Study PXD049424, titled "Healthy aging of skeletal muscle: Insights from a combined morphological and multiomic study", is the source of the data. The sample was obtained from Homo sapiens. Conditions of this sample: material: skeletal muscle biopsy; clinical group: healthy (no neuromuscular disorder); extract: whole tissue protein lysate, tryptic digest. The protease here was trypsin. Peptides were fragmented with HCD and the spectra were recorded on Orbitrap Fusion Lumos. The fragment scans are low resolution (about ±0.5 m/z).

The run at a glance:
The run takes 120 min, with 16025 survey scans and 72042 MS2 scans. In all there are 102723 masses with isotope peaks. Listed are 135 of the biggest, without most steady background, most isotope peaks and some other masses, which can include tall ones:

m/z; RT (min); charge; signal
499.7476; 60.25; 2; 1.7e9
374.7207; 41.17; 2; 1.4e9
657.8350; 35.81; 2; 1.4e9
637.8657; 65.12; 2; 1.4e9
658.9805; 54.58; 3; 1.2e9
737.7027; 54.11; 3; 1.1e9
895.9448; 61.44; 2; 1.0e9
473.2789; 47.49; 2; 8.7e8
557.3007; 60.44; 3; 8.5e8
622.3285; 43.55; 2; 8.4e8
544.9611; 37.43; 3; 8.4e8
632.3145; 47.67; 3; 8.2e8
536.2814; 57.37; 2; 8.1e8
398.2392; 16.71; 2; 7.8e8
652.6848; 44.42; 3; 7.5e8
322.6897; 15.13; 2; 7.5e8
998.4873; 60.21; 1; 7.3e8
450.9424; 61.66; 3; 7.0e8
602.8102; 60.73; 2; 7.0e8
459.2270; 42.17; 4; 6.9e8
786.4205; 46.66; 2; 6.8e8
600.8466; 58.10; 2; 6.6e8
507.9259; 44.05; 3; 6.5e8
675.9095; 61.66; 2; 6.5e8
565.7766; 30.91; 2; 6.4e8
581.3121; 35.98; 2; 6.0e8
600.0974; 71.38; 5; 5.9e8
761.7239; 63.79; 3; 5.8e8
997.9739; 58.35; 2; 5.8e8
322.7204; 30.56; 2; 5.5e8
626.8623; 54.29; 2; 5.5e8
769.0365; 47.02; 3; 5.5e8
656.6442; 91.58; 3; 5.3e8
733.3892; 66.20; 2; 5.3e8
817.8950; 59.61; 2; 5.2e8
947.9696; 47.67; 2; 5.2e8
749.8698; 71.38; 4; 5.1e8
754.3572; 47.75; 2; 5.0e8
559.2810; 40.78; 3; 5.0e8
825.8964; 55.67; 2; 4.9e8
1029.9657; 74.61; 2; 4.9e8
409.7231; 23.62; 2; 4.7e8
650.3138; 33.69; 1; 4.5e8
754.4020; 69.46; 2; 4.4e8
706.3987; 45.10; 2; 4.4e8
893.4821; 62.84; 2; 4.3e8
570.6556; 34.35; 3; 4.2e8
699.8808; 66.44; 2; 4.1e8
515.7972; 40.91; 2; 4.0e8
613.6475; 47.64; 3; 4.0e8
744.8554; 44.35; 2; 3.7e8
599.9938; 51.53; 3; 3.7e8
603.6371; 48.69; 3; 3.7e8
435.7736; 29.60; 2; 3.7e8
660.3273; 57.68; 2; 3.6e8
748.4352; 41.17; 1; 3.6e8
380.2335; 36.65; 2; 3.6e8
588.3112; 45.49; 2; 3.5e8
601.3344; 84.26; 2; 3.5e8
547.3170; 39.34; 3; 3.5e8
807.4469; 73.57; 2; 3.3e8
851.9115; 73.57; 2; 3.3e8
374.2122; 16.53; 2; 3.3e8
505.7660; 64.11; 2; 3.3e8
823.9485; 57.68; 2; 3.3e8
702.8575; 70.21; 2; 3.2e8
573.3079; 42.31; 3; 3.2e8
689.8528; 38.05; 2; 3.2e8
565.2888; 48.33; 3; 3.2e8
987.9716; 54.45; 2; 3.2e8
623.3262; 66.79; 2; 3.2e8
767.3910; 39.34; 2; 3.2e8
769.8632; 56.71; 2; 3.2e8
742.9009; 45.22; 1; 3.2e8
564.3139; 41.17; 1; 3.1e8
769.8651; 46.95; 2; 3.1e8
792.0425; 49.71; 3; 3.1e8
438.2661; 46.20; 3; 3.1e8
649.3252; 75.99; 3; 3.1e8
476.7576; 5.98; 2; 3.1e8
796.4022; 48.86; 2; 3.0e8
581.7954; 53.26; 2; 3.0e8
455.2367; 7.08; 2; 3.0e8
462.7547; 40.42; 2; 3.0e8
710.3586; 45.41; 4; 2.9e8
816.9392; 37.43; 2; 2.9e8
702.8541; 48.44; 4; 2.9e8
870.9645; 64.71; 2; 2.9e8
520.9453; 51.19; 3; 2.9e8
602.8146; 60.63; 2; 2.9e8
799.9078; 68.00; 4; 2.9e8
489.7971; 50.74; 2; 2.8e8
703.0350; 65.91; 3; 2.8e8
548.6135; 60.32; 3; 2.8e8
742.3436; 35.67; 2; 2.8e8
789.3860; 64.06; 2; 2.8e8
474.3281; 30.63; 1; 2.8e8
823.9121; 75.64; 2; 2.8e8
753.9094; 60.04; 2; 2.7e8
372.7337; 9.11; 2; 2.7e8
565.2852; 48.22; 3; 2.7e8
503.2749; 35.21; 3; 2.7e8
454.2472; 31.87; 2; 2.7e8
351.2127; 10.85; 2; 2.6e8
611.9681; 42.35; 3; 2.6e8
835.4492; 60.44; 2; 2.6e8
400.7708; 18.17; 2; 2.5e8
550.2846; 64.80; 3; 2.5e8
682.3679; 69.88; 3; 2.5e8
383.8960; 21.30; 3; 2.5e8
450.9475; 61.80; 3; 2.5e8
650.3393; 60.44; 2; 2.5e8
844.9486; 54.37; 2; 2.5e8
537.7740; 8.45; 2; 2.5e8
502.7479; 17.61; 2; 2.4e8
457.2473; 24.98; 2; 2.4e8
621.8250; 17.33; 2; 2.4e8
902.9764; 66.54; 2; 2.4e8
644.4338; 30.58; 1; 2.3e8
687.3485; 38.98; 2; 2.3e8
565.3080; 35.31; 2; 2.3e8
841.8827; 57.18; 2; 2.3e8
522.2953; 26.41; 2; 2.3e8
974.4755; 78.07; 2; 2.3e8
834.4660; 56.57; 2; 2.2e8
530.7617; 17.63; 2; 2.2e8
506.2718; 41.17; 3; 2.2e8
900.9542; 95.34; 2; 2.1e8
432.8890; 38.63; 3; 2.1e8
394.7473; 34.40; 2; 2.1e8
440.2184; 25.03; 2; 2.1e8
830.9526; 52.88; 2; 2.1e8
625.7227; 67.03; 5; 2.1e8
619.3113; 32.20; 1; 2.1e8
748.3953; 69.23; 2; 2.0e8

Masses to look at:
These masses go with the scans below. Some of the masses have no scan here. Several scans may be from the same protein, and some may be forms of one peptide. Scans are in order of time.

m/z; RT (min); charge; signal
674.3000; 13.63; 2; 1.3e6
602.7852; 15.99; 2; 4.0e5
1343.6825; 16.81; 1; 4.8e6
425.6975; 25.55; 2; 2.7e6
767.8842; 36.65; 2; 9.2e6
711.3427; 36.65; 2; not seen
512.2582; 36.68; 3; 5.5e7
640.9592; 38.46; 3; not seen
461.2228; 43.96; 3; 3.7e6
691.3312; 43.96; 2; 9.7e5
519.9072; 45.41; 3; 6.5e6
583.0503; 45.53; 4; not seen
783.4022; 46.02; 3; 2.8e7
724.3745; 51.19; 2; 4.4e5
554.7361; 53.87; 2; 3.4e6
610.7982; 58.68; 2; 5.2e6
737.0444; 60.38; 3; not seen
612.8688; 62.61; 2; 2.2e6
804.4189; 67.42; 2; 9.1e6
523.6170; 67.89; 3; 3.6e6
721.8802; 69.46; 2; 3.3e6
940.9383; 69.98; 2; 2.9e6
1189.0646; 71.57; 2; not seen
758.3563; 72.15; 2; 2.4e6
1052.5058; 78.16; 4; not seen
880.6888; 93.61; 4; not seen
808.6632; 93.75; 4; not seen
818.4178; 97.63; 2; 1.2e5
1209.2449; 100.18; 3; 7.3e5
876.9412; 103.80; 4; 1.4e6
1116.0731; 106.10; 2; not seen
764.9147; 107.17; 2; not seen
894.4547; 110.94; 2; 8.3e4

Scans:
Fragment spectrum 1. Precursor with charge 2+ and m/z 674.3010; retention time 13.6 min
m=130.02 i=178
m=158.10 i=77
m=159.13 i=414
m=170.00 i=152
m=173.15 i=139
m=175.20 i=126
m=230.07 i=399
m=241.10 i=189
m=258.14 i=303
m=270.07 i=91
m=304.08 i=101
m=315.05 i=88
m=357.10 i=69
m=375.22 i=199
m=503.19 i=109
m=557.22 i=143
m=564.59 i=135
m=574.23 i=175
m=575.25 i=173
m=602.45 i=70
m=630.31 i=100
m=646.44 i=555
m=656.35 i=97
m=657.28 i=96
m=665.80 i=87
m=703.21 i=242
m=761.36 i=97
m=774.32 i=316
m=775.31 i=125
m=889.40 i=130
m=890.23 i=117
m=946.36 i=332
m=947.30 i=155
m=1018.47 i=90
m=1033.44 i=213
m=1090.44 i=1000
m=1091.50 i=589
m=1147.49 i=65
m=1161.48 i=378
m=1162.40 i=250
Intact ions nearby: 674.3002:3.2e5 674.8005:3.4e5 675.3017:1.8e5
Best candidate: WAGSGDAEAQAER
Assignment confidence: almost certain, 99%
What each peak is: 158.10 is y1-NH3+, 175.20 is y1+, 230.07 is a2+, 241.10 is b2-NH3+, 258.14 is b2+, 304.08 is y2+, 315.05 is b3+, 357.10 is y3-H2O+, 375.22 is y3+, 503.19 is y4+, 557.22 is y5-NH3+, 574.23 is y5+ or b6+, 703.21 is y6+, 774.32 is y7+, 775.31 is y7+ isotope, 889.40 is y8+, 946.36 is y9+, 947.30 is y9+ isotope, 1033.44 is y10+, 1090.44 is y11+, 1091.50 is y11+ isotope, 1161.48 is y12+, 1162.40 is y12+ isotope

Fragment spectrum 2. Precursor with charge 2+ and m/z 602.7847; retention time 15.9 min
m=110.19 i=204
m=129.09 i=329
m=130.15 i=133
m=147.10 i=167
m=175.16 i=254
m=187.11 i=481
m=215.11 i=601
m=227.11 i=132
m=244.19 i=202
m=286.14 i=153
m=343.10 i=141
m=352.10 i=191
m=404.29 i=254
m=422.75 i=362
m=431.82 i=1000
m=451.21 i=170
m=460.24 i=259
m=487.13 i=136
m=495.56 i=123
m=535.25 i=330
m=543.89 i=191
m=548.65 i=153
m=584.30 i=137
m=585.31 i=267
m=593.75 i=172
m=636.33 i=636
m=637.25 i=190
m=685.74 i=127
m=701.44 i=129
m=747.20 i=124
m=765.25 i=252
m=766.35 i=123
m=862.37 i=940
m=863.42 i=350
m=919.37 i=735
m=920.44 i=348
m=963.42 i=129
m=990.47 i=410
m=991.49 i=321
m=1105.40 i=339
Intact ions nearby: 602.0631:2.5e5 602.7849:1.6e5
Best candidate: VDAGPETMTQR
Assignment confidence: almost certain, 99%
What each peak is: 175.16 is y1+, 187.11 is a2+, 215.11 is b2+, 286.14 is b3+, 343.10 is b4+, 404.29 is y3+, 431.82 is y7++, 451.21 is y8-H2O++, 460.24 is y8++, 535.25 is y4+, 593.75 is prec-H2O++, 636.33 is y5+, 637.25 is y5+ isotope, 765.25 is y6+, 766.35 is y6+ isotope, 862.37 is y7+, 863.42 is y7+ isotope, 919.37 is y8+, 920.44 is y8+ isotope, 990.47 is y9+, 991.49 is y9+ isotope, 1105.40 is y10+

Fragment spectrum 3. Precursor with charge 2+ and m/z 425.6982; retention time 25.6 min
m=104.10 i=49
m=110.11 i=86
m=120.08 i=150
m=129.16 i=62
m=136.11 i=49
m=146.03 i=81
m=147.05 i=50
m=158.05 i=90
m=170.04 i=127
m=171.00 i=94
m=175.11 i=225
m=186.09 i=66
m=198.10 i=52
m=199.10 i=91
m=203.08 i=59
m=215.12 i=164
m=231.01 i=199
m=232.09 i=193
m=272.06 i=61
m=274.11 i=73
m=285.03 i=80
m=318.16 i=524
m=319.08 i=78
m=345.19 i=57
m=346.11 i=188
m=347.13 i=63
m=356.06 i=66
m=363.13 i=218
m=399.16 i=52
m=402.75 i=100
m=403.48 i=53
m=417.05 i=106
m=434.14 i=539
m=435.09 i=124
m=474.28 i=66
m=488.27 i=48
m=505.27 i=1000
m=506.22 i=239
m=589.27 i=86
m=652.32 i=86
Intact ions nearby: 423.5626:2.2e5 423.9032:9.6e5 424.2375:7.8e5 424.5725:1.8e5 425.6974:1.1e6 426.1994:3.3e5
Best candidate: D[Dehydrated]TFAAMGR
Assignment confidence: about even, 60%
Other possibilities: DT[Dehydrated]FAAMGR [less likely, 30%]
The doubt is over which residue is modified.
What each peak is (top candidate): 104.10 is immonium M, 120.08 is immonium F, 158.05 is y1-NH3+, 175.11 is y1+, 199.10 is b2+, 215.12 is y2-NH3+, 232.09 is y2+, 318.16 is a3+, 345.19 is y3-H2O+, 346.11 is b3+, 363.13 is y3+, 399.16 is b4-H2O+, 434.14 is y4+, 435.09 is y4+ isotope, 505.27 is y5+, 506.22 is y5+ isotope, 652.32 is y6+

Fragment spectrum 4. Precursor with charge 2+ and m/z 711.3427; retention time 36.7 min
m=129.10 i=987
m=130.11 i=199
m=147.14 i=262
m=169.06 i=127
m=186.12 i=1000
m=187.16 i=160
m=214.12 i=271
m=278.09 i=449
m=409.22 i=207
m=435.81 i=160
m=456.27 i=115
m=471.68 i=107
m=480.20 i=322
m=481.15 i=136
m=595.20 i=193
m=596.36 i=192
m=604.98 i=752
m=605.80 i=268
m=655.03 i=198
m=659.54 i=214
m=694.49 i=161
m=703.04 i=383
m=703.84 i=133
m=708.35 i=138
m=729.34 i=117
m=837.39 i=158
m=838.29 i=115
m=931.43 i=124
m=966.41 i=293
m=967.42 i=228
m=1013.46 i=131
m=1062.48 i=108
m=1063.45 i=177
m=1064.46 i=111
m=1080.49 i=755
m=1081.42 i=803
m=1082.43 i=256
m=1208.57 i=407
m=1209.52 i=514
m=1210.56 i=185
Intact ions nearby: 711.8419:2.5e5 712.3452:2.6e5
Best candidate: NVKNEELDAMMK
Assignment confidence: almost certain, 99%
What each peak is: 129.10 is y1-H2O+, 147.14 is y1+, 186.12 is a2+, 214.12 is b2+, 278.09 is y2+, 409.22 is y3+, 456.27 is b4+, 471.68 is b8++, 480.20 is y4+, 481.15 is y4+ isotope, 595.20 is y5+, 604.98 is y10++, 708.35 is y6+, 837.39 is y7+, 966.41 is y8+, 967.42 is y8+ isotope, 1013.46 is b9+, 1062.48 is y9-H2O+, 1063.45 is y9-NH3+, 1064.46 is y9-NH3+ isotope, 1080.49 is y9+, 1208.57 is y10+

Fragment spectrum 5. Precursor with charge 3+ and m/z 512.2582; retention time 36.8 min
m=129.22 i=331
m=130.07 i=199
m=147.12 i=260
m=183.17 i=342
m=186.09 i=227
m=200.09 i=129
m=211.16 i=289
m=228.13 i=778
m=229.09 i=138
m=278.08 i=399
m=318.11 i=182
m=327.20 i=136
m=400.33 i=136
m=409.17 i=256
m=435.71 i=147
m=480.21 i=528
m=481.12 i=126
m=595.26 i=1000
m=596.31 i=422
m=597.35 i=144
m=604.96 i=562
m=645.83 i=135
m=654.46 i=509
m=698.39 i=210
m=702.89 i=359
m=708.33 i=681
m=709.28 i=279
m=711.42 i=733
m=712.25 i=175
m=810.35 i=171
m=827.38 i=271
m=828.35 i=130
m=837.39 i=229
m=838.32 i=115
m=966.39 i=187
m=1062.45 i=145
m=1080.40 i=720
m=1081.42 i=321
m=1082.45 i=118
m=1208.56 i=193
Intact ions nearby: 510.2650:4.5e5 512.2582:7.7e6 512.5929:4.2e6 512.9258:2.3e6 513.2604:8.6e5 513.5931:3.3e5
Relative to scan 4, the neutral mass is about 113.08 Da heavier. Recurring here: scan 4's y4+, y5+, y6+, y7+, y8+, y9+, y10+ and y10++. Shifted by that mass: scan 4's b2+ to 327.20 (b3+ here).
Best candidate: LNVKNEELDAMMK
Assignment confidence: almost certain, 99%
What each peak is: 147.12 is y1+, 200.09 is a2+, 211.16 is b2-NH3+, 228.13 is b2+, 278.08 is y2+, 327.20 is b3+, 409.17 is y3+, 480.21 is y4+, 481.12 is y4+ isotope, 595.26 is y5+, 596.31 is y5+ isotope, 604.96 is y10++, 654.46 is y11++, 698.39 is b6+, 708.33 is y6+, 709.28 is y6+ isotope, 711.42 is y12++, 810.35 is b7-NH3+, 827.38 is b7+, 828.35 is b7+ isotope, 837.39 is y7+, 838.32 is y7+ isotope, 966.39 is y8+, 1062.45 is y9-H2O+, 1080.40 is y9+, 1081.42 is y9+ isotope, 1208.56 is y10+

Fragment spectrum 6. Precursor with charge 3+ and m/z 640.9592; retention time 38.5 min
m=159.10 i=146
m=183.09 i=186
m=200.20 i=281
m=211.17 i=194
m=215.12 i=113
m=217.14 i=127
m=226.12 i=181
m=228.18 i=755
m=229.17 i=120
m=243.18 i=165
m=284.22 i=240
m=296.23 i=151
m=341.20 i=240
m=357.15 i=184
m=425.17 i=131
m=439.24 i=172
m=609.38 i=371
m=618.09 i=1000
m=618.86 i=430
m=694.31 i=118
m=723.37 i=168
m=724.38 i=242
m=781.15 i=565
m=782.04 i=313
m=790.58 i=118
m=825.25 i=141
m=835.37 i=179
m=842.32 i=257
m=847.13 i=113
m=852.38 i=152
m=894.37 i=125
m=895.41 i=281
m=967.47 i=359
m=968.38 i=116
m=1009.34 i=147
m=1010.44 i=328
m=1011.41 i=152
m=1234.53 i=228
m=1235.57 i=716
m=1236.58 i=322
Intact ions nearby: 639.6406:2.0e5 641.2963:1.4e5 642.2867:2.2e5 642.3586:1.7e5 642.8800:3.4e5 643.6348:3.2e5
Best candidate: INLESEPQDGN[Deamidated]YFEHK
Assignment confidence: about even, 55%
Other possibilities: INLESEPQ[Deamidated]DGNYFEHK [less likely, 25%]; other [less likely, 20%]
The doubt is over which residue is modified.
What each peak is (top candidate): 200.20 is a2+, 211.17 is b2-NH3+, 228.18 is b2+, 284.22 is y2+, 341.20 is b3+, 609.38 is y10-H2O++, 618.09 is y10++, 723.37 is y5+, 895.41 is y7+, 1010.44 is y8+, 1011.41 is y8+ isotope, 1235.57 is y10+, 1236.58 is y10+ isotope

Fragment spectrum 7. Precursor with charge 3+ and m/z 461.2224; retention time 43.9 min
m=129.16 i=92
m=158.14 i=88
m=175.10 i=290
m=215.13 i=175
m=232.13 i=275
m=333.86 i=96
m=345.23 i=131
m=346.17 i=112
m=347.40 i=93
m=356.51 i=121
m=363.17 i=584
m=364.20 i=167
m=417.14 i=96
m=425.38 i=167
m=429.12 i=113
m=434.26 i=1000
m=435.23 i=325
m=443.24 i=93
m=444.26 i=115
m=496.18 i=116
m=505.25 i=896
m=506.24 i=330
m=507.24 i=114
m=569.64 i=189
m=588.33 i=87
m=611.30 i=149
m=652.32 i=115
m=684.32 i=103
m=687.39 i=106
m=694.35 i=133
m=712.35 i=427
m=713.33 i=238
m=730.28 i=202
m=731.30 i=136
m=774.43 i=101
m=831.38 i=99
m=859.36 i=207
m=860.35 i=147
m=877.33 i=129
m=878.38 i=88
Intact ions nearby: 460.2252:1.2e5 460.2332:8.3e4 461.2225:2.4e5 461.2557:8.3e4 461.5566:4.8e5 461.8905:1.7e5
Best candidate: EDLRDTFAAMGR
Assignment confidence: almost certain, 99%
What each peak is: 175.10 is y1+, 215.13 is y2-NH3+, 232.13 is y2+, 363.17 is y3+, 364.20 is y3+ isotope, 417.14 is y4-NH3+, 434.26 is y4+, 435.23 is y4+ isotope, 496.18 is b4-H2O+, 505.25 is y5+, 506.24 is y5+ isotope, 569.64 is y10++, 611.30 is b5-H2O+, 652.32 is y6+, 712.35 is b6-H2O+, 713.33 is b6-H2O+ isotope, 730.28 is b6+, 859.36 is b7-H2O+, 860.35 is b7-H2O+ isotope, 877.33 is b7+, 878.38 is b7+ isotope

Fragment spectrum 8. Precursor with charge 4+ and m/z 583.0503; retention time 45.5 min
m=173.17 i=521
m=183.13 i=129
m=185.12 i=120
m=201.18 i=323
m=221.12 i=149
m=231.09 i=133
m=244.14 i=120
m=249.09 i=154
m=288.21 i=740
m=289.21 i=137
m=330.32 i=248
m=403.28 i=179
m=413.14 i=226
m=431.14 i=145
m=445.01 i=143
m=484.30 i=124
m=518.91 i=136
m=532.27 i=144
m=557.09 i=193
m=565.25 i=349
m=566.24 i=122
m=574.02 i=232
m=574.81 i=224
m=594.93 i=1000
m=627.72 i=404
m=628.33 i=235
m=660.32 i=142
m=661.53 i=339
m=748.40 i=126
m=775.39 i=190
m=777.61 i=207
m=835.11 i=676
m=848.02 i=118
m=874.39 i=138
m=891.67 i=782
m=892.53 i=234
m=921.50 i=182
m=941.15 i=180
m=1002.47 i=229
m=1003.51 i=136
Best candidate: EAFTVIDQNRD[Dehydrated]GIIDKEDLR
Assignment confidence: about even, 55%
Other possibilities: EAFTVID[Dehydrated]QNRDGIIDKEDLR [less likely, 25%]; other [less likely, 20%]
The doubt is over which residue is modified.
What each peak is (top candidate): 173.17 is a2+, 183.13 is b2-H2O+, 201.18 is b2+, 288.21 is y2+, 403.28 is y3+, 431.14 is b4-H2O+, 445.01 is y7++, 518.91 is y13+++, 532.27 is y4+, 557.09 is y14+++, 594.93 is y15+++, 627.72 is y16+++, 660.32 is y5+, 661.53 is b6+ or y17+++, 748.40 is a7+, 775.39 is y6+, 777.61 is y13++, 835.11 is y14++, 891.67 is y15++, 941.15 is y16++

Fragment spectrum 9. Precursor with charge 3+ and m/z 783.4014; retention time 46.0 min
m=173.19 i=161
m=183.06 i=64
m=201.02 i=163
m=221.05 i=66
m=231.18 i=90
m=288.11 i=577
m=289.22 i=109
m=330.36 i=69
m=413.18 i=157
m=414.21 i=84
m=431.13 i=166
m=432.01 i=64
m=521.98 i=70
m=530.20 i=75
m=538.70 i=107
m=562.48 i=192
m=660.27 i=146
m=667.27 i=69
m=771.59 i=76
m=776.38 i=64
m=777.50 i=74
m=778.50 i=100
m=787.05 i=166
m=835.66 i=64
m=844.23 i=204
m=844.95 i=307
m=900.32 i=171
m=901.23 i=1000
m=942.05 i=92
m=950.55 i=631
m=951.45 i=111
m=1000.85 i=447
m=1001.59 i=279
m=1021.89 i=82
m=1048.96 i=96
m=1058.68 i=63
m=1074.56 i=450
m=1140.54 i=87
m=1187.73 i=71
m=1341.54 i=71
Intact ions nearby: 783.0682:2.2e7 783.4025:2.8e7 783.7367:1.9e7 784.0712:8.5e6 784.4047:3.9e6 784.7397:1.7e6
Best candidate: EAFTVIDQ[Deamidated]NRDGIIDKEDLR
Assignment confidence: about even, 45%
Other possibilities: EAFTVIDQN[Deamidated]RDGIIDKEDLR [about even, 40%]; other [less likely, 15%]
The doubt is over which residue is modified.
What each peak is (top candidate): 173.19 is a2+, 183.06 is b2-H2O+, 201.02 is b2+, 288.11 is y2+, 431.13 is b4-H2O+, 432.01 is b4-H2O+ isotope, 530.20 is b5-H2O+, 660.27 is y5+, 776.38 is b7+, 777.50 is prec-H2O+++, 778.50 is b14-H2O++ or y13-NH3++, 787.05 is y13++, 844.23 is y14++, 901.23 is y15++, 950.55 is y16++, 1000.85 is y17++, 1001.59 is y8+, 1021.89 is b18-H2O++, 1058.68 is y9+, 1074.56 is y18++

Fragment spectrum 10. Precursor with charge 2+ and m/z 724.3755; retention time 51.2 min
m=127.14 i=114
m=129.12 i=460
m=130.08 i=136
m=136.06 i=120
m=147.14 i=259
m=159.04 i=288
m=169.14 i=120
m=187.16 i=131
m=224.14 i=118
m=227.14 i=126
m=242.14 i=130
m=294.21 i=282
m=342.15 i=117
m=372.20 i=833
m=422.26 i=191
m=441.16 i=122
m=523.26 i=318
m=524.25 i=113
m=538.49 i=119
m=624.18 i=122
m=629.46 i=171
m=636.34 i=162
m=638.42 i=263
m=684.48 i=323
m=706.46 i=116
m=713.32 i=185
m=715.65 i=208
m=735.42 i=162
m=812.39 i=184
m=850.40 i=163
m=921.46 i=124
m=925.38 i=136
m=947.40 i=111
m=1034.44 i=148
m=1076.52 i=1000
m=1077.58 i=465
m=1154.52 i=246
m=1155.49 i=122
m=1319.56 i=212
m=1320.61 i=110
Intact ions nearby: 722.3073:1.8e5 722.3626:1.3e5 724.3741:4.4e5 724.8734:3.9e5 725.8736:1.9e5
Best candidate: KGADPEDVITGAFK
Assignment confidence: almost certain, 99%
What each peak is: 129.12 is y1-H2O+, 147.14 is y1+, 169.14 is b2-NH3+, 294.21 is y2+, 372.20 is b4+, 422.26 is y4+, 441.16 is a5+, 523.26 is y5+, 524.25 is y5+ isotope, 636.34 is y6+, 713.32 is b7+, 715.65 is prec-H2O++, 735.42 is y7+, 812.39 is b8+, 850.40 is y8+, 925.38 is b9+, 1076.52 is y10+, 1077.58 is y10+ isotope, 1154.52 is b12+, 1155.49 is b12+ isotope, 1319.56 is y13+, 1320.61 is y13+ isotope

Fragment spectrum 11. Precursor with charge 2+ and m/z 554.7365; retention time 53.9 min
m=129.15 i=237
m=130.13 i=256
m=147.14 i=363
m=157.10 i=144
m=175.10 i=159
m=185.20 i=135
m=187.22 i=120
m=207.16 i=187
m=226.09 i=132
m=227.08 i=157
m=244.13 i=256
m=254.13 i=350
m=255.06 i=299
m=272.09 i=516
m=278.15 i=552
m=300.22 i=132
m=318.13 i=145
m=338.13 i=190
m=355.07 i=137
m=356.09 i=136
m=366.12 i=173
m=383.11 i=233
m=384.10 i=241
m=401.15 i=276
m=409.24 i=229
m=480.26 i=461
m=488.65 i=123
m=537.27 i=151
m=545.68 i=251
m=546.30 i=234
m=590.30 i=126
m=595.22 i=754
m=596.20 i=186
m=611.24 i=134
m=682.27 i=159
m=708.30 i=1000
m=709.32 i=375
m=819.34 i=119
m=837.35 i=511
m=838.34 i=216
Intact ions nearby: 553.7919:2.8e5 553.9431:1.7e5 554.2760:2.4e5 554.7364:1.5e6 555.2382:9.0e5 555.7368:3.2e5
Relative to scan 4, this peptide measures about 313.21 Da lighter. The peaks in common include that scan's y1+, y2+, y3+, y4+, y5+, y6+ and y7+.
Best candidate: [Formyl]-NEELDAMMK
Assignment confidence: about even, 50%
Other possibilities: other [about even, 50%]
What each peak is: 129.15 is y1-H2O+, 130.13 is y1-NH3+, 147.14 is y1+, 244.13 is a2+, 254.13 is b2-H2O+, 272.09 is b2+, 278.15 is y2+, 383.11 is b3-H2O+, 384.10 is b3-NH3+, 401.15 is b3+, 409.24 is y3+, 480.26 is y4+, 545.68 is prec-H2O++, 595.22 is y5+, 596.20 is y5+ isotope, 611.24 is b5-H2O+, 682.27 is b6-H2O+, 708.30 is y6+, 709.32 is y6+ isotope, 819.34 is y7-H2O+, 837.35 is y7+, 838.34 is y7+ isotope

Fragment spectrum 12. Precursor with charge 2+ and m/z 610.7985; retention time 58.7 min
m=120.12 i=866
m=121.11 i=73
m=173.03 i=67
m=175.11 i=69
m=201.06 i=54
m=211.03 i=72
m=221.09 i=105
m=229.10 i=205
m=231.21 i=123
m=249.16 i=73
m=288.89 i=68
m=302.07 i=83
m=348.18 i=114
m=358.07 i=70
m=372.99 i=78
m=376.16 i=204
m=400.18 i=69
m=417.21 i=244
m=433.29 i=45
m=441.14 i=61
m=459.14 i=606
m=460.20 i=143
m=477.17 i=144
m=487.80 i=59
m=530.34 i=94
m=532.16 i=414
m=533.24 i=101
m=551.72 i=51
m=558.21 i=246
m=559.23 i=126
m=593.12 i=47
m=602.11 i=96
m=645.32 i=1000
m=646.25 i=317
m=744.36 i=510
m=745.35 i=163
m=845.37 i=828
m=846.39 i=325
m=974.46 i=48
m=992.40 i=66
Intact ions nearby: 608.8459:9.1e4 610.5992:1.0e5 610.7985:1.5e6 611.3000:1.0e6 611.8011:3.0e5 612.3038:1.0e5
Best candidate: [Formyl]-EAFTVIDQNR
Assignment confidence: more likely than not, 80%
Other possibilities: other [less likely, 20%]
What each peak is: 120.12 is immonium F, 175.11 is y1+, 201.06 is a2+, 211.03 is b2-H2O+, 229.10 is b2+, 348.18 is a3+, 358.07 is b3-H2O+, 376.16 is b3+, 400.18 is y3-NH3+, 417.21 is y3+, 459.14 is b4-H2O+, 460.20 is b4-H2O+ isotope, 477.17 is b4+, 487.80 is y8-H2O++, 532.16 is y4+, 533.24 is y4+ isotope, 558.21 is b5-H2O+, 602.11 is prec-H2O++, 645.32 is y5+, 646.25 is y5+ isotope, 744.36 is y6+, 745.35 is y6+ isotope, 845.37 is y7+, 846.39 is y7+ isotope, 974.46 is y8-H2O+, 992.40 is y8+

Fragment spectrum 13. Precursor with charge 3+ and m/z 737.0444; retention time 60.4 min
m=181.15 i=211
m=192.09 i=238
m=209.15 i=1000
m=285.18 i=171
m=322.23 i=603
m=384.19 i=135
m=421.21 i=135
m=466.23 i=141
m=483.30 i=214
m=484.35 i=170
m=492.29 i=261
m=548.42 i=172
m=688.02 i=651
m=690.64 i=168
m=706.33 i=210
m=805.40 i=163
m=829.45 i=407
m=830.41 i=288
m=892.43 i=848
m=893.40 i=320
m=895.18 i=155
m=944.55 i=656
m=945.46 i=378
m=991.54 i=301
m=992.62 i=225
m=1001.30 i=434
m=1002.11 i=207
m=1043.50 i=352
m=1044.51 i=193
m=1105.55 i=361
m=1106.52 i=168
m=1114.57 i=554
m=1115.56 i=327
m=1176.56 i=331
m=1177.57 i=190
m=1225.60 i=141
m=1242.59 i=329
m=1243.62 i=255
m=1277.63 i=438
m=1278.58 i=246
Best candidate: AHLVFDFHQAVDGLQEVQR
Assignment confidence: almost certain, 99%
What each peak is: 181.15 is a2+, 192.09 is b2-NH3+, 209.15 is b2+, 322.23 is b3+, 384.19 is y3-H2O+, 421.21 is b4+, 548.42 is b9++, 690.64 is y12++ or b12++, 829.45 is y7+, 895.18 is y15++, 944.55 is y8+ or y16++, 1001.30 is y17++, 1043.50 is y9+, 1044.51 is y9+ isotope, 1114.57 is y10+, 1115.56 is y10+ isotope, 1225.60 is y11-NH3+, 1242.59 is y11+, 1243.62 is y11+ isotope

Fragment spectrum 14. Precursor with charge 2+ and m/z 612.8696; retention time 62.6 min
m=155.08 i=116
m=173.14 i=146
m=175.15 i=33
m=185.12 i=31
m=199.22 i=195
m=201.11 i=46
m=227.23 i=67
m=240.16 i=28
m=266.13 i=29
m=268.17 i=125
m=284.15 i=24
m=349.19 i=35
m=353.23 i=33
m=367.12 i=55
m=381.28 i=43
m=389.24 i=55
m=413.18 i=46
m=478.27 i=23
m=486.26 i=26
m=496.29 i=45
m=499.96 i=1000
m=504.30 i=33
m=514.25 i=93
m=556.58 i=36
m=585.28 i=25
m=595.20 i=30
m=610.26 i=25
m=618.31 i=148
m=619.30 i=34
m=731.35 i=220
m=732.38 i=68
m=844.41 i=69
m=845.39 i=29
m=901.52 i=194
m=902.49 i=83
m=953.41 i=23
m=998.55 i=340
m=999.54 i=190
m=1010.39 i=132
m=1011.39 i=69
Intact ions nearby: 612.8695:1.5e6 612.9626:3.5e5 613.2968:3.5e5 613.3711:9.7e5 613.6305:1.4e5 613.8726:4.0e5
Best candidate: ILPGILNDTLR
Assignment confidence: almost certain, 99%
What each peak is: 175.15 is y1+, 199.22 is a2+, 227.23 is b2+, 353.23 is a4+, 381.28 is b4+, 389.24 is y3+, 486.26 is y4-H2O+, 499.96 is y9++, 504.30 is y4+, 618.31 is y5+, 619.30 is y5+ isotope, 731.35 is y6+, 732.38 is y6+ isotope, 844.41 is y7+, 845.39 is y7+ isotope, 901.52 is y8+, 902.49 is y8+ isotope, 998.55 is y9+, 999.54 is y9+ isotope

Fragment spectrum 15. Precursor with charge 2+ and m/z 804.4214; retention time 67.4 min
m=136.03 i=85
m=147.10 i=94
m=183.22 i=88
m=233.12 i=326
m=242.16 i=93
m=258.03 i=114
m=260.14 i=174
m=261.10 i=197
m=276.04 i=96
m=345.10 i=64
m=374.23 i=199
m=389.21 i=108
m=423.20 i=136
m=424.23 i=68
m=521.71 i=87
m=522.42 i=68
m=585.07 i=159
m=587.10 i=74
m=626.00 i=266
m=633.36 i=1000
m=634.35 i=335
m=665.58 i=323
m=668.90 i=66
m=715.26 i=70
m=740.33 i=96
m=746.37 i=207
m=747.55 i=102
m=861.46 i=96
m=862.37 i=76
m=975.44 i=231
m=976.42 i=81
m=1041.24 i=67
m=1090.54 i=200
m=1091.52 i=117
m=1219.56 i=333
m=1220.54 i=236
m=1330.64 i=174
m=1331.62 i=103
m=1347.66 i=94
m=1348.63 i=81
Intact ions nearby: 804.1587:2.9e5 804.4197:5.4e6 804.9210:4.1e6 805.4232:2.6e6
Best candidate: LFQEDNDIPLYLK
Assignment confidence: almost certain, 99%
What each peak is: 136.03 is immonium Y, 147.10 is y1+, 233.12 is a2+, 242.16 is y2-H2O+, 260.14 is y2+, 261.10 is b2+, 374.23 is y6++, 389.21 is b3+, 423.20 is y3+, 633.36 is y5+, 634.35 is y5+ isotope, 665.58 is y11-H2O++, 746.37 is y6+, 747.55 is y6+ isotope, 861.46 is y7+, 975.44 is b8+ or y8+, 1090.54 is y9+, 1091.52 is y9+ isotope, 1219.56 is y10+, 1220.54 is y10+ isotope, 1330.64 is b11-H2O+ or y11-NH3+, 1347.66 is y11+, 1348.63 is b11+

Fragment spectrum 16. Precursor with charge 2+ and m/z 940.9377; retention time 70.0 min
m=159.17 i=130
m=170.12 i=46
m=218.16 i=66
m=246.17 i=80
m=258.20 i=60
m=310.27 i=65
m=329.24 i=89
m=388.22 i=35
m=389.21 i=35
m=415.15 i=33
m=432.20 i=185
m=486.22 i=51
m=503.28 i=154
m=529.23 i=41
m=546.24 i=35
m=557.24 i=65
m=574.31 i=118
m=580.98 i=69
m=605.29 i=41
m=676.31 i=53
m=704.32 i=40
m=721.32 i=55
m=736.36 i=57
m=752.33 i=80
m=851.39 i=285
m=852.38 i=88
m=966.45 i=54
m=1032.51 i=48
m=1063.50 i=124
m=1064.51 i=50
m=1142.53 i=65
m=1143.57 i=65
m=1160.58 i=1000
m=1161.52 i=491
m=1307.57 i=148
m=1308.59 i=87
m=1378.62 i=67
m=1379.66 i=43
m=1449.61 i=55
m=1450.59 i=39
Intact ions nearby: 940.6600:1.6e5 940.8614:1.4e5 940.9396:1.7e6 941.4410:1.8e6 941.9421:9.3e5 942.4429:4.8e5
Best candidate: NMWAAFPPDVGGNVDYK
Assignment confidence: almost certain, 99%
What each peak is: 159.17 is immonium W, 218.16 is a2+, 246.17 is b2+, 310.27 is y2+, 415.15 is b3-NH3+, 432.20 is b3+, 486.22 is b4-NH3+, 503.28 is b4+, 546.24 is a5+, 557.24 is b5-NH3+, 574.31 is b5+, 580.98 is y11++, 704.32 is b6-NH3+, 721.32 is b6+, 752.33 is y7+, 851.39 is y8+, 852.38 is y8+ isotope, 966.45 is y9+, 1063.50 is y10+, 1064.51 is y10+ isotope, 1142.53 is y11-H2O+, 1160.58 is y11+, 1161.52 is y11+ isotope, 1307.57 is y12+, 1308.59 is y12+ isotope, 1378.62 is y13+, 1379.66 is y13+ isotope, 1449.61 is y14+, 1450.59 is y14+ isotope

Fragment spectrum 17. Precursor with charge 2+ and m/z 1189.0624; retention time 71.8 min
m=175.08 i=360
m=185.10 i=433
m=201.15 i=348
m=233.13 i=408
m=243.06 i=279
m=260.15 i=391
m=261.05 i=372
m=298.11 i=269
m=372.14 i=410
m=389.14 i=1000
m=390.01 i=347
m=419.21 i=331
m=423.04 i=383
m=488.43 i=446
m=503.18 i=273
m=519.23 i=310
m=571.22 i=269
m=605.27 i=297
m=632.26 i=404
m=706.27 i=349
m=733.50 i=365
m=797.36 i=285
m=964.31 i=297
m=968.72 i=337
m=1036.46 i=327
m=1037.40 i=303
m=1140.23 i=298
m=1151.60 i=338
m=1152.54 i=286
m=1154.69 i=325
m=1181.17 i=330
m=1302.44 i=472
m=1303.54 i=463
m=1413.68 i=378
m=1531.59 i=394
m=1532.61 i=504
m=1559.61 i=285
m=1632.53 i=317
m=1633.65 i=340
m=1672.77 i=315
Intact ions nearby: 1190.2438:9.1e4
Best candidate: FLEELLTTQC[Trioxidation]DRFSQEEIK
Assignment confidence: highly likely, 90%
What each peak is: 233.13 is a2+, 243.06 is b2-H2O+ or y2-NH3+, 260.15 is y2+, 372.14 is b3-H2O+, 389.14 is y3+, 390.01 is y3+ isotope, 519.23 is b4+, 632.26 is b5+, 733.50 is y6+, 1036.46 is y8+, 1151.60 is y9+, 1152.54 is y9+ isotope, 1302.44 is y10+, 1303.54 is y10+ isotope, 1531.59 is y12+, 1632.53 is y13+, 1633.65 is y13+ isotope

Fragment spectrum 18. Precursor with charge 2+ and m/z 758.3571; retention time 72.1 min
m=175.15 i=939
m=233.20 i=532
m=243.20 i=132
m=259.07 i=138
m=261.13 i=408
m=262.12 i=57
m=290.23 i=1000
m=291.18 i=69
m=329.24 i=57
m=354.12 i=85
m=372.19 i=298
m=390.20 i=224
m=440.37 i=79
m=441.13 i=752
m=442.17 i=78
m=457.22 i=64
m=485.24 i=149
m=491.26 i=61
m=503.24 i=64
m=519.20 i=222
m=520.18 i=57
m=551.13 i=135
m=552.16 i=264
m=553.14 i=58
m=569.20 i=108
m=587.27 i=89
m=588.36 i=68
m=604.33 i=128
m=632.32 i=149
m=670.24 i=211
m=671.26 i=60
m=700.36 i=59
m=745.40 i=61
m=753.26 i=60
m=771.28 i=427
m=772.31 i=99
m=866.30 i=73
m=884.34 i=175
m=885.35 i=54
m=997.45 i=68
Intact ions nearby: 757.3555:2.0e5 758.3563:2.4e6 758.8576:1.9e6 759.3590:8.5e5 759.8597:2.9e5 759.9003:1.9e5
Against scan 17, the neutral mass is about 861.41 Da lighter. The peaks in common include scan 17's b4+ and b5+. Shifted by that mass: scan 17's y8+ to 175.15 (y1+ here), y9+ to 290.23 (y2+ here), y10+ to 441.13 (y3+ here), y12+ to 670.24 (y5+ here), y13+ to 771.28 (y6+ here).
Best candidate: FLEELLTTQC[Trioxidation]DR
Assignment confidence: highly likely, 90%
What each peak is: 175.15 is y1+, 233.20 is a2+, 243.20 is b2-H2O+, 261.13 is b2+, 290.23 is y2+, 372.19 is b3-H2O+, 390.20 is b3+, 441.13 is y3+, 442.17 is y3+ isotope, 491.26 is a4+, 519.20 is b4+, 520.18 is b4+ isotope, 551.13 is y4-H2O+, 552.16 is y4-NH3+, 553.14 is y4-NH3+ isotope, 569.20 is y4+, 604.33 is a5+, 632.32 is b5+, 670.24 is y5+, 671.26 is y5+ isotope, 745.40 is b6+, 753.26 is y6-H2O+, 771.28 is y6+, 772.31 is y6+ isotope, 866.30 is y7-H2O+, 884.34 is y7+, 885.35 is y7+ isotope, 997.45 is y8+

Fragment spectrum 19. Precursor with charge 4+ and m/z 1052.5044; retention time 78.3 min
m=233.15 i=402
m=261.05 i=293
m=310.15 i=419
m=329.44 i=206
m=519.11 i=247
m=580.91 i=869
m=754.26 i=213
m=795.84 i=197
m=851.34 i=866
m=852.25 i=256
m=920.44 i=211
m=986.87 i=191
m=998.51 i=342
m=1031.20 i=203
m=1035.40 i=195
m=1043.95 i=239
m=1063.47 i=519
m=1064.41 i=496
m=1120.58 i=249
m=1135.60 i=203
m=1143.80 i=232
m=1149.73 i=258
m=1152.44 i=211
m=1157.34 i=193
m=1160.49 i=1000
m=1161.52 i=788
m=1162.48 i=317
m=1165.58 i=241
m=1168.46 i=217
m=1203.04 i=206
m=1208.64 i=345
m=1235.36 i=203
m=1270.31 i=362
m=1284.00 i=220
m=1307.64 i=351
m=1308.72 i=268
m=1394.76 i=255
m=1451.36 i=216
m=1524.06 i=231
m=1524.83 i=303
Relative to scan 16, this peptide measures about 2326.13 Da heavier. The peaks in common include that scan's y2+, y8+, y10+, y11+, y11++ and y12+.
Best candidate: FLEELLTTQCDRFSQEEIKNM[Oxidation]WAAFPPDVGGNVDYK
Assignment confidence: highly likely, 90%
What each peak is: 233.15 is a2+, 261.05 is b2+, 310.15 is y2+, 519.11 is b4+, 580.91 is y11++, 851.34 is y8+, 852.25 is y8+ isotope, 920.44 is y24+++ or b22+++, 1035.40 is b17++, 1063.47 is y10+, 1152.44 is b29+++, 1160.49 is y11+, 1161.52 is y11+ isotope, 1307.64 is y12+, 1308.72 is y12+ isotope, 1524.06 is b25++

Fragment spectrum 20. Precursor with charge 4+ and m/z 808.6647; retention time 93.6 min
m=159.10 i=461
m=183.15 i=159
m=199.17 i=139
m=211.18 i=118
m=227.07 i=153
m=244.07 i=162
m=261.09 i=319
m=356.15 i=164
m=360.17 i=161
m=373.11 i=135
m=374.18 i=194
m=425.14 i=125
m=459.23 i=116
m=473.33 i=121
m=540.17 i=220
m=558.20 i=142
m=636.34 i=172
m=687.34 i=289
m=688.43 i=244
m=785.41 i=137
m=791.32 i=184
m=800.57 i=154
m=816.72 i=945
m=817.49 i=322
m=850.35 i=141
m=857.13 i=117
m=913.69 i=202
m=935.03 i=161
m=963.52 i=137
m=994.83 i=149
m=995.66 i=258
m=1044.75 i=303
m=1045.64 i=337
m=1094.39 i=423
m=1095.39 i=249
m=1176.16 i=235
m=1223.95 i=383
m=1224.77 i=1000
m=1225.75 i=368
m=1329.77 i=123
Best candidate: WGESDPLPYVVYGHTVLSHMDLVYVIGGK
Assignment confidence: highly likely, 90%
What each peak is: 159.10 is immonium W, 227.07 is b2-NH3+, 244.07 is b2+, 261.09 is y3+, 356.15 is y4-H2O+, 373.11 is b3+, 374.18 is y4+, 473.33 is y5+, 636.34 is y6+, 785.41 is b7+, 816.72 is y15++ or y22+++, 913.69 is y17++, 963.52 is y9+, 994.83 is y18++, 1044.75 is y19++, 1094.39 is y20++ or y10+, 1223.95 is y22++

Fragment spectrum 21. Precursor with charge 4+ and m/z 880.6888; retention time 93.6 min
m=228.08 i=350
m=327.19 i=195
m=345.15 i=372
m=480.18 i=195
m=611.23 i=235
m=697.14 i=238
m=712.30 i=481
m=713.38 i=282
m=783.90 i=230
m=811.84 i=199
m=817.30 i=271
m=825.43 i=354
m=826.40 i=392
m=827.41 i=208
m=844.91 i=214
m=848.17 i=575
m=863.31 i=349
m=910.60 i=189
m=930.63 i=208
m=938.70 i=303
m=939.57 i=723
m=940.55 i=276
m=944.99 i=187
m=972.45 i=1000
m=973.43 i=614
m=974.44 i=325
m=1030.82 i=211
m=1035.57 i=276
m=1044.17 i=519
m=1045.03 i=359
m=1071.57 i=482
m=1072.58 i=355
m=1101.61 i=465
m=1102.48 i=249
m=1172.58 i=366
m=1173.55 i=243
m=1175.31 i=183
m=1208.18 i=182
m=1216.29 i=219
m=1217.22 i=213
Best candidate: LNVKNEELDAM[Oxidation]MKEASGPINFTVFLTMFGEK
Assignment confidence: about even, 50%
Other possibilities: LNVKNEELDAMM[Oxidation]KEASGPINFTVFLTMFGEK [about even, 40%]
The doubt is over which residue is modified.
What each peak is (top candidate): 228.08 is b2+, 327.19 is b3+, 480.18 is y4+, 611.23 is y5+, 712.30 is y6+, 713.38 is y6+ isotope, 817.30 is b22+++, 825.43 is y7+, 910.60 is b16++, 938.70 is b17++, 972.45 is y8+, 973.43 is y8+ isotope, 1044.17 is b19++, 1071.57 is y9+, 1072.58 is y9+ isotope, 1172.58 is y10+, 1173.55 is y10+ isotope, 1216.29 is b22-H2O++

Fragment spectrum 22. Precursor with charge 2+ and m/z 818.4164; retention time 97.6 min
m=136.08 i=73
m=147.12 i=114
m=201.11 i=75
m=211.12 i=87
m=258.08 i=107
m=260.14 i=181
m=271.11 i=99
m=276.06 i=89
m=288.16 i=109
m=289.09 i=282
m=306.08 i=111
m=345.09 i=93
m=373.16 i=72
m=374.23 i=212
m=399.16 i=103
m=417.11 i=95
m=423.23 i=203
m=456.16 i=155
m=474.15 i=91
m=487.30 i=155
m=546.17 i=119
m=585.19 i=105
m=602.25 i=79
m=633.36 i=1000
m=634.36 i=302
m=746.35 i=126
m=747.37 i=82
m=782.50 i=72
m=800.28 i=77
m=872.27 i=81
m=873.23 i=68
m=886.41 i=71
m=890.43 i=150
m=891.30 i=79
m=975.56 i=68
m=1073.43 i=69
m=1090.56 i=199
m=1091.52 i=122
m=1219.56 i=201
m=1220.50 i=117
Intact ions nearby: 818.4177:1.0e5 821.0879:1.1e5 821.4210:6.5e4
Compared with scan 15, the neutral mass is about 27.99 Da heavier. The peaks in common include that scan's y1+, y2+, y3+, y5+, y6+, y6++, y9+ and y10+. Shifted by that mass: that scan's b2+ to 289.09, b3+ to 417.11.
Best candidate: [Formyl]-LFQEDNDIPLYLK
Assignment confidence: more likely than not, 80%
Other possibilities: other [less likely, 20%]
What each peak is: 136.08 is immonium Y, 147.12 is y1+, 260.14 is y2+, 271.11 is b2-H2O+, 289.09 is b2+, 374.23 is y6++, 399.16 is b3-H2O+, 417.11 is b3+, 423.23 is y3+, 546.17 is b4+, 633.36 is y5+, 634.36 is y5+ isotope, 746.35 is y6+, 872.27 is b7-H2O+, 890.43 is b7+, 891.30 is b7+ isotope, 975.56 is y8+, 1073.43 is y9-NH3+, 1090.56 is y9+, 1091.52 is y9+ isotope, 1219.56 is y10+, 1220.50 is y10+ isotope

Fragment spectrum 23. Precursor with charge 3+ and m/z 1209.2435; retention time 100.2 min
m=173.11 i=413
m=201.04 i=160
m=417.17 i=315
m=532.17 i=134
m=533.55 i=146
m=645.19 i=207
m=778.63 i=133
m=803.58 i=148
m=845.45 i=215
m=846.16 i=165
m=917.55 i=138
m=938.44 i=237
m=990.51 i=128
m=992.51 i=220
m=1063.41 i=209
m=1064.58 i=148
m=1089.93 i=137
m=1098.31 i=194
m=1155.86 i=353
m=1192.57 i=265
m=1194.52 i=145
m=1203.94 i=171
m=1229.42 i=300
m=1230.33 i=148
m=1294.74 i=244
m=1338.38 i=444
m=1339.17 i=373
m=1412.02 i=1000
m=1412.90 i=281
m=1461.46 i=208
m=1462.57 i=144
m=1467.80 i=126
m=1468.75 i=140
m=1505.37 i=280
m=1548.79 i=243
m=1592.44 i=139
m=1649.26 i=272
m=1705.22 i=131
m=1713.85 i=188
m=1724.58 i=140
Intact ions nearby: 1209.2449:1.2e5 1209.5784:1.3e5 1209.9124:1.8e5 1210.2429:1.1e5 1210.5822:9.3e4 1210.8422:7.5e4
Best candidate: TVEGGSSSVFSMFDQTQIQEFKEAFTVIDQNR
Assignment confidence: almost certain, 99%
What each peak is: 173.11 is a2+, 201.04 is b2+, 417.17 is y3+, 532.17 is y4+, 645.19 is y5+, 845.45 is y7+, 992.51 is y8+, 1063.41 is y9+, 1064.58 is y9+ isotope, 1098.31 is y18++, 1155.86 is y19++, 1192.57 is y10+, 1229.42 is y20++, 1294.74 is y21++, 1338.38 is y22++, 1412.02 is y23++, 1461.46 is y24++, 1467.80 is y12+, 1468.75 is y12+ isotope, 1649.26 is y29++

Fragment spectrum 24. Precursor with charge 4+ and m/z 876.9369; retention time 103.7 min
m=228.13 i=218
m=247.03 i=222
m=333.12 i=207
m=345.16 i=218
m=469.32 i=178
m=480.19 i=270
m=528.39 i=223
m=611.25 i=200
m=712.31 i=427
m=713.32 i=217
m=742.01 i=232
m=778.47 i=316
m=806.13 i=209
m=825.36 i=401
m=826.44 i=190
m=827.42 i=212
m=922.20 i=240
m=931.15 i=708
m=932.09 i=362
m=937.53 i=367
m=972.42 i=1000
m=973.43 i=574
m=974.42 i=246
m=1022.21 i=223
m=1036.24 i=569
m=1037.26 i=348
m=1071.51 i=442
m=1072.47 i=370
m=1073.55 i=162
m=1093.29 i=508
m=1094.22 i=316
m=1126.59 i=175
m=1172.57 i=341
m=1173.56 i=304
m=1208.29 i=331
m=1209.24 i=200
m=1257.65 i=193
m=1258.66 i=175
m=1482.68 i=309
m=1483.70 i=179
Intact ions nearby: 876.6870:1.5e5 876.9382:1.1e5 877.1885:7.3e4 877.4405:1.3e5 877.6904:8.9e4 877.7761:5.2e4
Best candidate: LNVKNEELDAMMKEASGPINFTVFLTMFGEK via the M+1 peak
Assignment confidence: more likely than not, 80%
Other possibilities: LNVKNEELDAMMKEASGPIN[Deamidated]FTVFLTMFGEK [less likely, 5%]
What each peak is (top candidate): 228.13 is b2+, 333.12 is y3+, 480.19 is y4+, 528.39 is b9++, 611.25 is y5+, 712.31 is y6+, 713.32 is y6+ isotope, 825.36 is y7+, 826.44 is y7+ isotope, 827.42 is b7+, 931.15 is b17++, 972.42 is y8+, 973.43 is y8+ isotope, 1036.24 is b19++, 1071.51 is y9+, 1072.47 is y9+ isotope, 1093.29 is b20++, 1126.59 is b10+, 1172.57 is y10+, 1173.56 is y10+ isotope, 1208.29 is b22-H2O++, 1257.65 is b11+ or b23-H2O++

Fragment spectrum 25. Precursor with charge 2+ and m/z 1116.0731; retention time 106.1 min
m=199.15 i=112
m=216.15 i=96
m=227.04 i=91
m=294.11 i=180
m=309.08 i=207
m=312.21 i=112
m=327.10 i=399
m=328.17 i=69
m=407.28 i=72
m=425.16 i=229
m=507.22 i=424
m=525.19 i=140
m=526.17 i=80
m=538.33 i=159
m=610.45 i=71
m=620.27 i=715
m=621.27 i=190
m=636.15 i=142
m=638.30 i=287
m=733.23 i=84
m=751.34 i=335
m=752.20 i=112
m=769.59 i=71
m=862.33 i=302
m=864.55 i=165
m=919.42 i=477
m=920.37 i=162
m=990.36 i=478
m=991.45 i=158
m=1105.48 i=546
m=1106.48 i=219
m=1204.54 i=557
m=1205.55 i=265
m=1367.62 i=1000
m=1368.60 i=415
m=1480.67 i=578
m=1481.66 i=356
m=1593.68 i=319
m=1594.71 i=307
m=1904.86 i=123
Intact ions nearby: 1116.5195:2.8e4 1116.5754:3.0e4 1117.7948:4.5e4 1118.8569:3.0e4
Compared with scan 2, this peptide measures about 1026.58 Da heavier. The peaks in common include that scan's y5+, y7+, y8+, y9+ and y10+.
Best candidate: [Formyl]-IGQPTLLLYVDAGPETMTQR
Assignment confidence: more likely than not, 80%
Other possibilities: other [less likely, 20%]
What each peak is: 199.15 is b2+, 309.08 is b3-H2O+, 327.10 is b3+, 407.28 is b4-NH3+, 507.22 is b5-H2O+, 525.19 is b5+, 610.45 is a6+, 620.27 is b6-H2O+, 636.15 is y5+, 638.30 is b6+, 751.34 is b7+, 752.20 is b7+ isotope, 862.33 is y7+, 864.55 is b8+, 919.42 is y8+, 920.37 is y8+ isotope, 990.36 is y9+, 991.45 is y9+ isotope, 1105.48 is y10+, 1106.48 is y10+ isotope, 1204.54 is y11+, 1205.55 is y11+ isotope, 1367.62 is y12+, 1368.60 is y12+ isotope, 1480.67 is y13+, 1481.66 is y13+ isotope, 1593.68 is y14+, 1594.71 is y14+ isotope, 1904.86 is y17+

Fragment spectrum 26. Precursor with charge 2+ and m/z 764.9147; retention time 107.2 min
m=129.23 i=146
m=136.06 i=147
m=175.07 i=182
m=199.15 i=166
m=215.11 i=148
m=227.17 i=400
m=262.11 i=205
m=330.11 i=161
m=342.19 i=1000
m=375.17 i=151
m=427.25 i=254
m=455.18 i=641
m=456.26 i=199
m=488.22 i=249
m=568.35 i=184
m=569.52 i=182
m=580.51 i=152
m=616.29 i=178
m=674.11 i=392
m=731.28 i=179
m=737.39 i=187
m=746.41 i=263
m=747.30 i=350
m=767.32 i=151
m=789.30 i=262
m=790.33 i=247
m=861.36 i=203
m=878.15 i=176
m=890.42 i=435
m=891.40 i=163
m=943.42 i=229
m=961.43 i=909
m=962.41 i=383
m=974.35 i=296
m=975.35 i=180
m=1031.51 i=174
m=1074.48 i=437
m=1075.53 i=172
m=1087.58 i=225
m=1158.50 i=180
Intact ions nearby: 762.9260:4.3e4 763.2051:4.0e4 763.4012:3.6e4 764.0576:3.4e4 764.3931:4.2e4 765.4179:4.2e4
Best candidate: [Formyl]-VVDLLATDADIISR
Assignment confidence: highly likely, 85%
Other possibilities: other [less likely, 15%]
What each peak is: 175.07 is y1+, 199.15 is a2+, 227.17 is b2+, 262.11 is y2+, 342.19 is b3+, 375.17 is y3+, 427.25 is a4+, 455.18 is b4+, 456.26 is b4+ isotope, 488.22 is y4+, 568.35 is b5+, 789.30 is y7+, 890.42 is y8+, 891.40 is y8+ isotope, 943.42 is y9-H2O+, 961.43 is y9+, 962.41 is y9+ isotope, 1074.48 is y10+, 1075.53 is y10+ isotope

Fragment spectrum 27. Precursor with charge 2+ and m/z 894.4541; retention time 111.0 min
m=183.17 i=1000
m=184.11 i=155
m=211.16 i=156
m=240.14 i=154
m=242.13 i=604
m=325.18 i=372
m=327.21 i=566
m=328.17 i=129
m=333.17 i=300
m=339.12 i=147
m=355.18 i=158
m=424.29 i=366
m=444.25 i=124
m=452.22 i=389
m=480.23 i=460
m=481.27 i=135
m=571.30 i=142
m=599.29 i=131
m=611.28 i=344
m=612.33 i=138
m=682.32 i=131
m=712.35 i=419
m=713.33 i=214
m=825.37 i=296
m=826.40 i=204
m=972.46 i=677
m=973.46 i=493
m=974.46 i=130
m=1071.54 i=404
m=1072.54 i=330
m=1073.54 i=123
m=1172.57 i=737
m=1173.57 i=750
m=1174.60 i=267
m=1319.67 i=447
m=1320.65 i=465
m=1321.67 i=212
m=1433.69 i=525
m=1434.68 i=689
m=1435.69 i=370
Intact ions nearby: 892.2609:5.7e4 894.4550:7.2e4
Best candidate: SGPINFTVFLTMFGEK
Assignment confidence: almost certain, 99%
What each peak is: 242.13 is b3+, 327.21 is a4+, 333.17 is y3+, 355.18 is b4+, 452.22 is b5-NH3+, 480.23 is y4+, 481.27 is y4+ isotope, 599.29 is b6-NH3+, 611.28 is y5+, 612.33 is y5+ isotope, 712.35 is y6+, 713.33 is y6+ isotope, 825.37 is y7+, 972.46 is y8+, 973.46 is y8+ isotope, 1071.54 is y9+, 1072.54 is y9+ isotope, 1172.57 is y10+, 1319.67 is y11+, 1320.65 is y11+ isotope, 1433.69 is y12+

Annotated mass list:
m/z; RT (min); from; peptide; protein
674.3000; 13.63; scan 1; WAGSGDAEAQAER; KLHL40
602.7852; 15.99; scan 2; VDAGPETMTQR; AK1
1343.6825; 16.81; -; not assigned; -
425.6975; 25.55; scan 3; D[Dehydrated]TFAAMGR (site uncertain); MYL11
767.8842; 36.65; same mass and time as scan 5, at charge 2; LNVKNEELDAMMK; MYL11
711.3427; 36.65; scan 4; NVKNEELDAMMK; MYL11
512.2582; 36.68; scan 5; LNVKNEELDAMMK; MYL11
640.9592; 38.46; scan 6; INLESEPQDGN[Deamidated]YFEHK (site uncertain); PDLIM3
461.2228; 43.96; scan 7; EDLRDTFAAMGR; MYL11
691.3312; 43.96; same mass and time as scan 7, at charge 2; EDLRDTFAAMGR; MYL11
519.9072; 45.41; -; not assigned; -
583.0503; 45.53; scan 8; EAFTVIDQNRD[Dehydrated]GIIDKEDLR (uncertain); MYL11, if the peptide is right
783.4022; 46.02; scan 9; EAFTVIDQ[Deamidated]NRDGIIDKEDLR (site uncertain); MYL11
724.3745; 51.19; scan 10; KGADPEDVITGAFK; MYL11
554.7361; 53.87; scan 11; [Formyl]-NEELDAMMK (uncertain); MYL11, if the peptide is right
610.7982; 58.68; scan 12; [Formyl]-EAFTVIDQNR (uncertain); MYL11, if the peptide is right
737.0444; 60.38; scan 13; AHLVFDFHQAVDGLQEVQR; ADSS1
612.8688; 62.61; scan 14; ILPGILNDTLR; KLHL40
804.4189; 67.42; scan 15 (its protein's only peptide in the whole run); LFQEDNDIPLYLK; COX7A1 (rests on one peptide)
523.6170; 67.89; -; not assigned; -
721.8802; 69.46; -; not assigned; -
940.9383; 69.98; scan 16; NMWAAFPPDVGGNVDYK; MYL11
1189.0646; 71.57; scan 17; FLEELLTTQC[Trioxidation]DRFSQEEIK; MYL11
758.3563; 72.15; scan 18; FLEELLTTQC[Trioxidation]DR; MYL11
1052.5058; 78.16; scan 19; FLEELLTTQCDRFSQEEIKNM[Oxidation]WAAFPPDVGGNVDYK; MYL11
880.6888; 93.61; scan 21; LNVKNEELDAM[Oxidation]MKEASGPINFTVFLTMFGEK (site uncertain); MYL11
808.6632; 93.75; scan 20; WGESDPLPYVVYGHTVLSHMDLVYVIGGK; KLHL40
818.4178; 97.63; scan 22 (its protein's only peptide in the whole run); [Formyl]-LFQEDNDIPLYLK (uncertain); COX7A1, if the peptide is right (rests on one peptide)
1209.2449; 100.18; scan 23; TVEGGSSSVFSMFDQTQIQEFKEAFTVIDQNR; MYL11
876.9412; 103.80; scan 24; LNVKNEELDAMMKEASGPINFTVFLTMFGEK via the M+1 peak (modification uncertain); MYL11
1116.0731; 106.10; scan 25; [Formyl]-IGQPTLLLYVDAGPETMTQR (uncertain); AK1, if the peptide is right
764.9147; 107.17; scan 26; [Formyl]-VVDLLATDADIISR; ADSS1
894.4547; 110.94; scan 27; SGPINFTVFLTMFGEK; MYL11

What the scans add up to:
- Scans 1, 14 and 20: 3 peptides of Kelch-like protein 40 (KLHL40, Q2TBA0). These scans cover residues 201-213, 301-311 and 442-470 of its 621 residues.
- Scans 3, 4, 5, 7, 9, 10, 16, 17, 18, 19, 21, 23, 24 and 27: 13 peptides of Myosin regulatory light chain 11 (MYL11, Q96A32). These scans cover residues 10-90, 92-105 and 119-154 of its 169 residues. Scans 8, 11 and 12 may belong here too.
- Scans 13 and 26: 2 peptides of Adenylosuccinate synthetase isozyme 1 (ADSS1, Q8N142). These scans cover residues 49-62 and 134-152 of its 457 residues.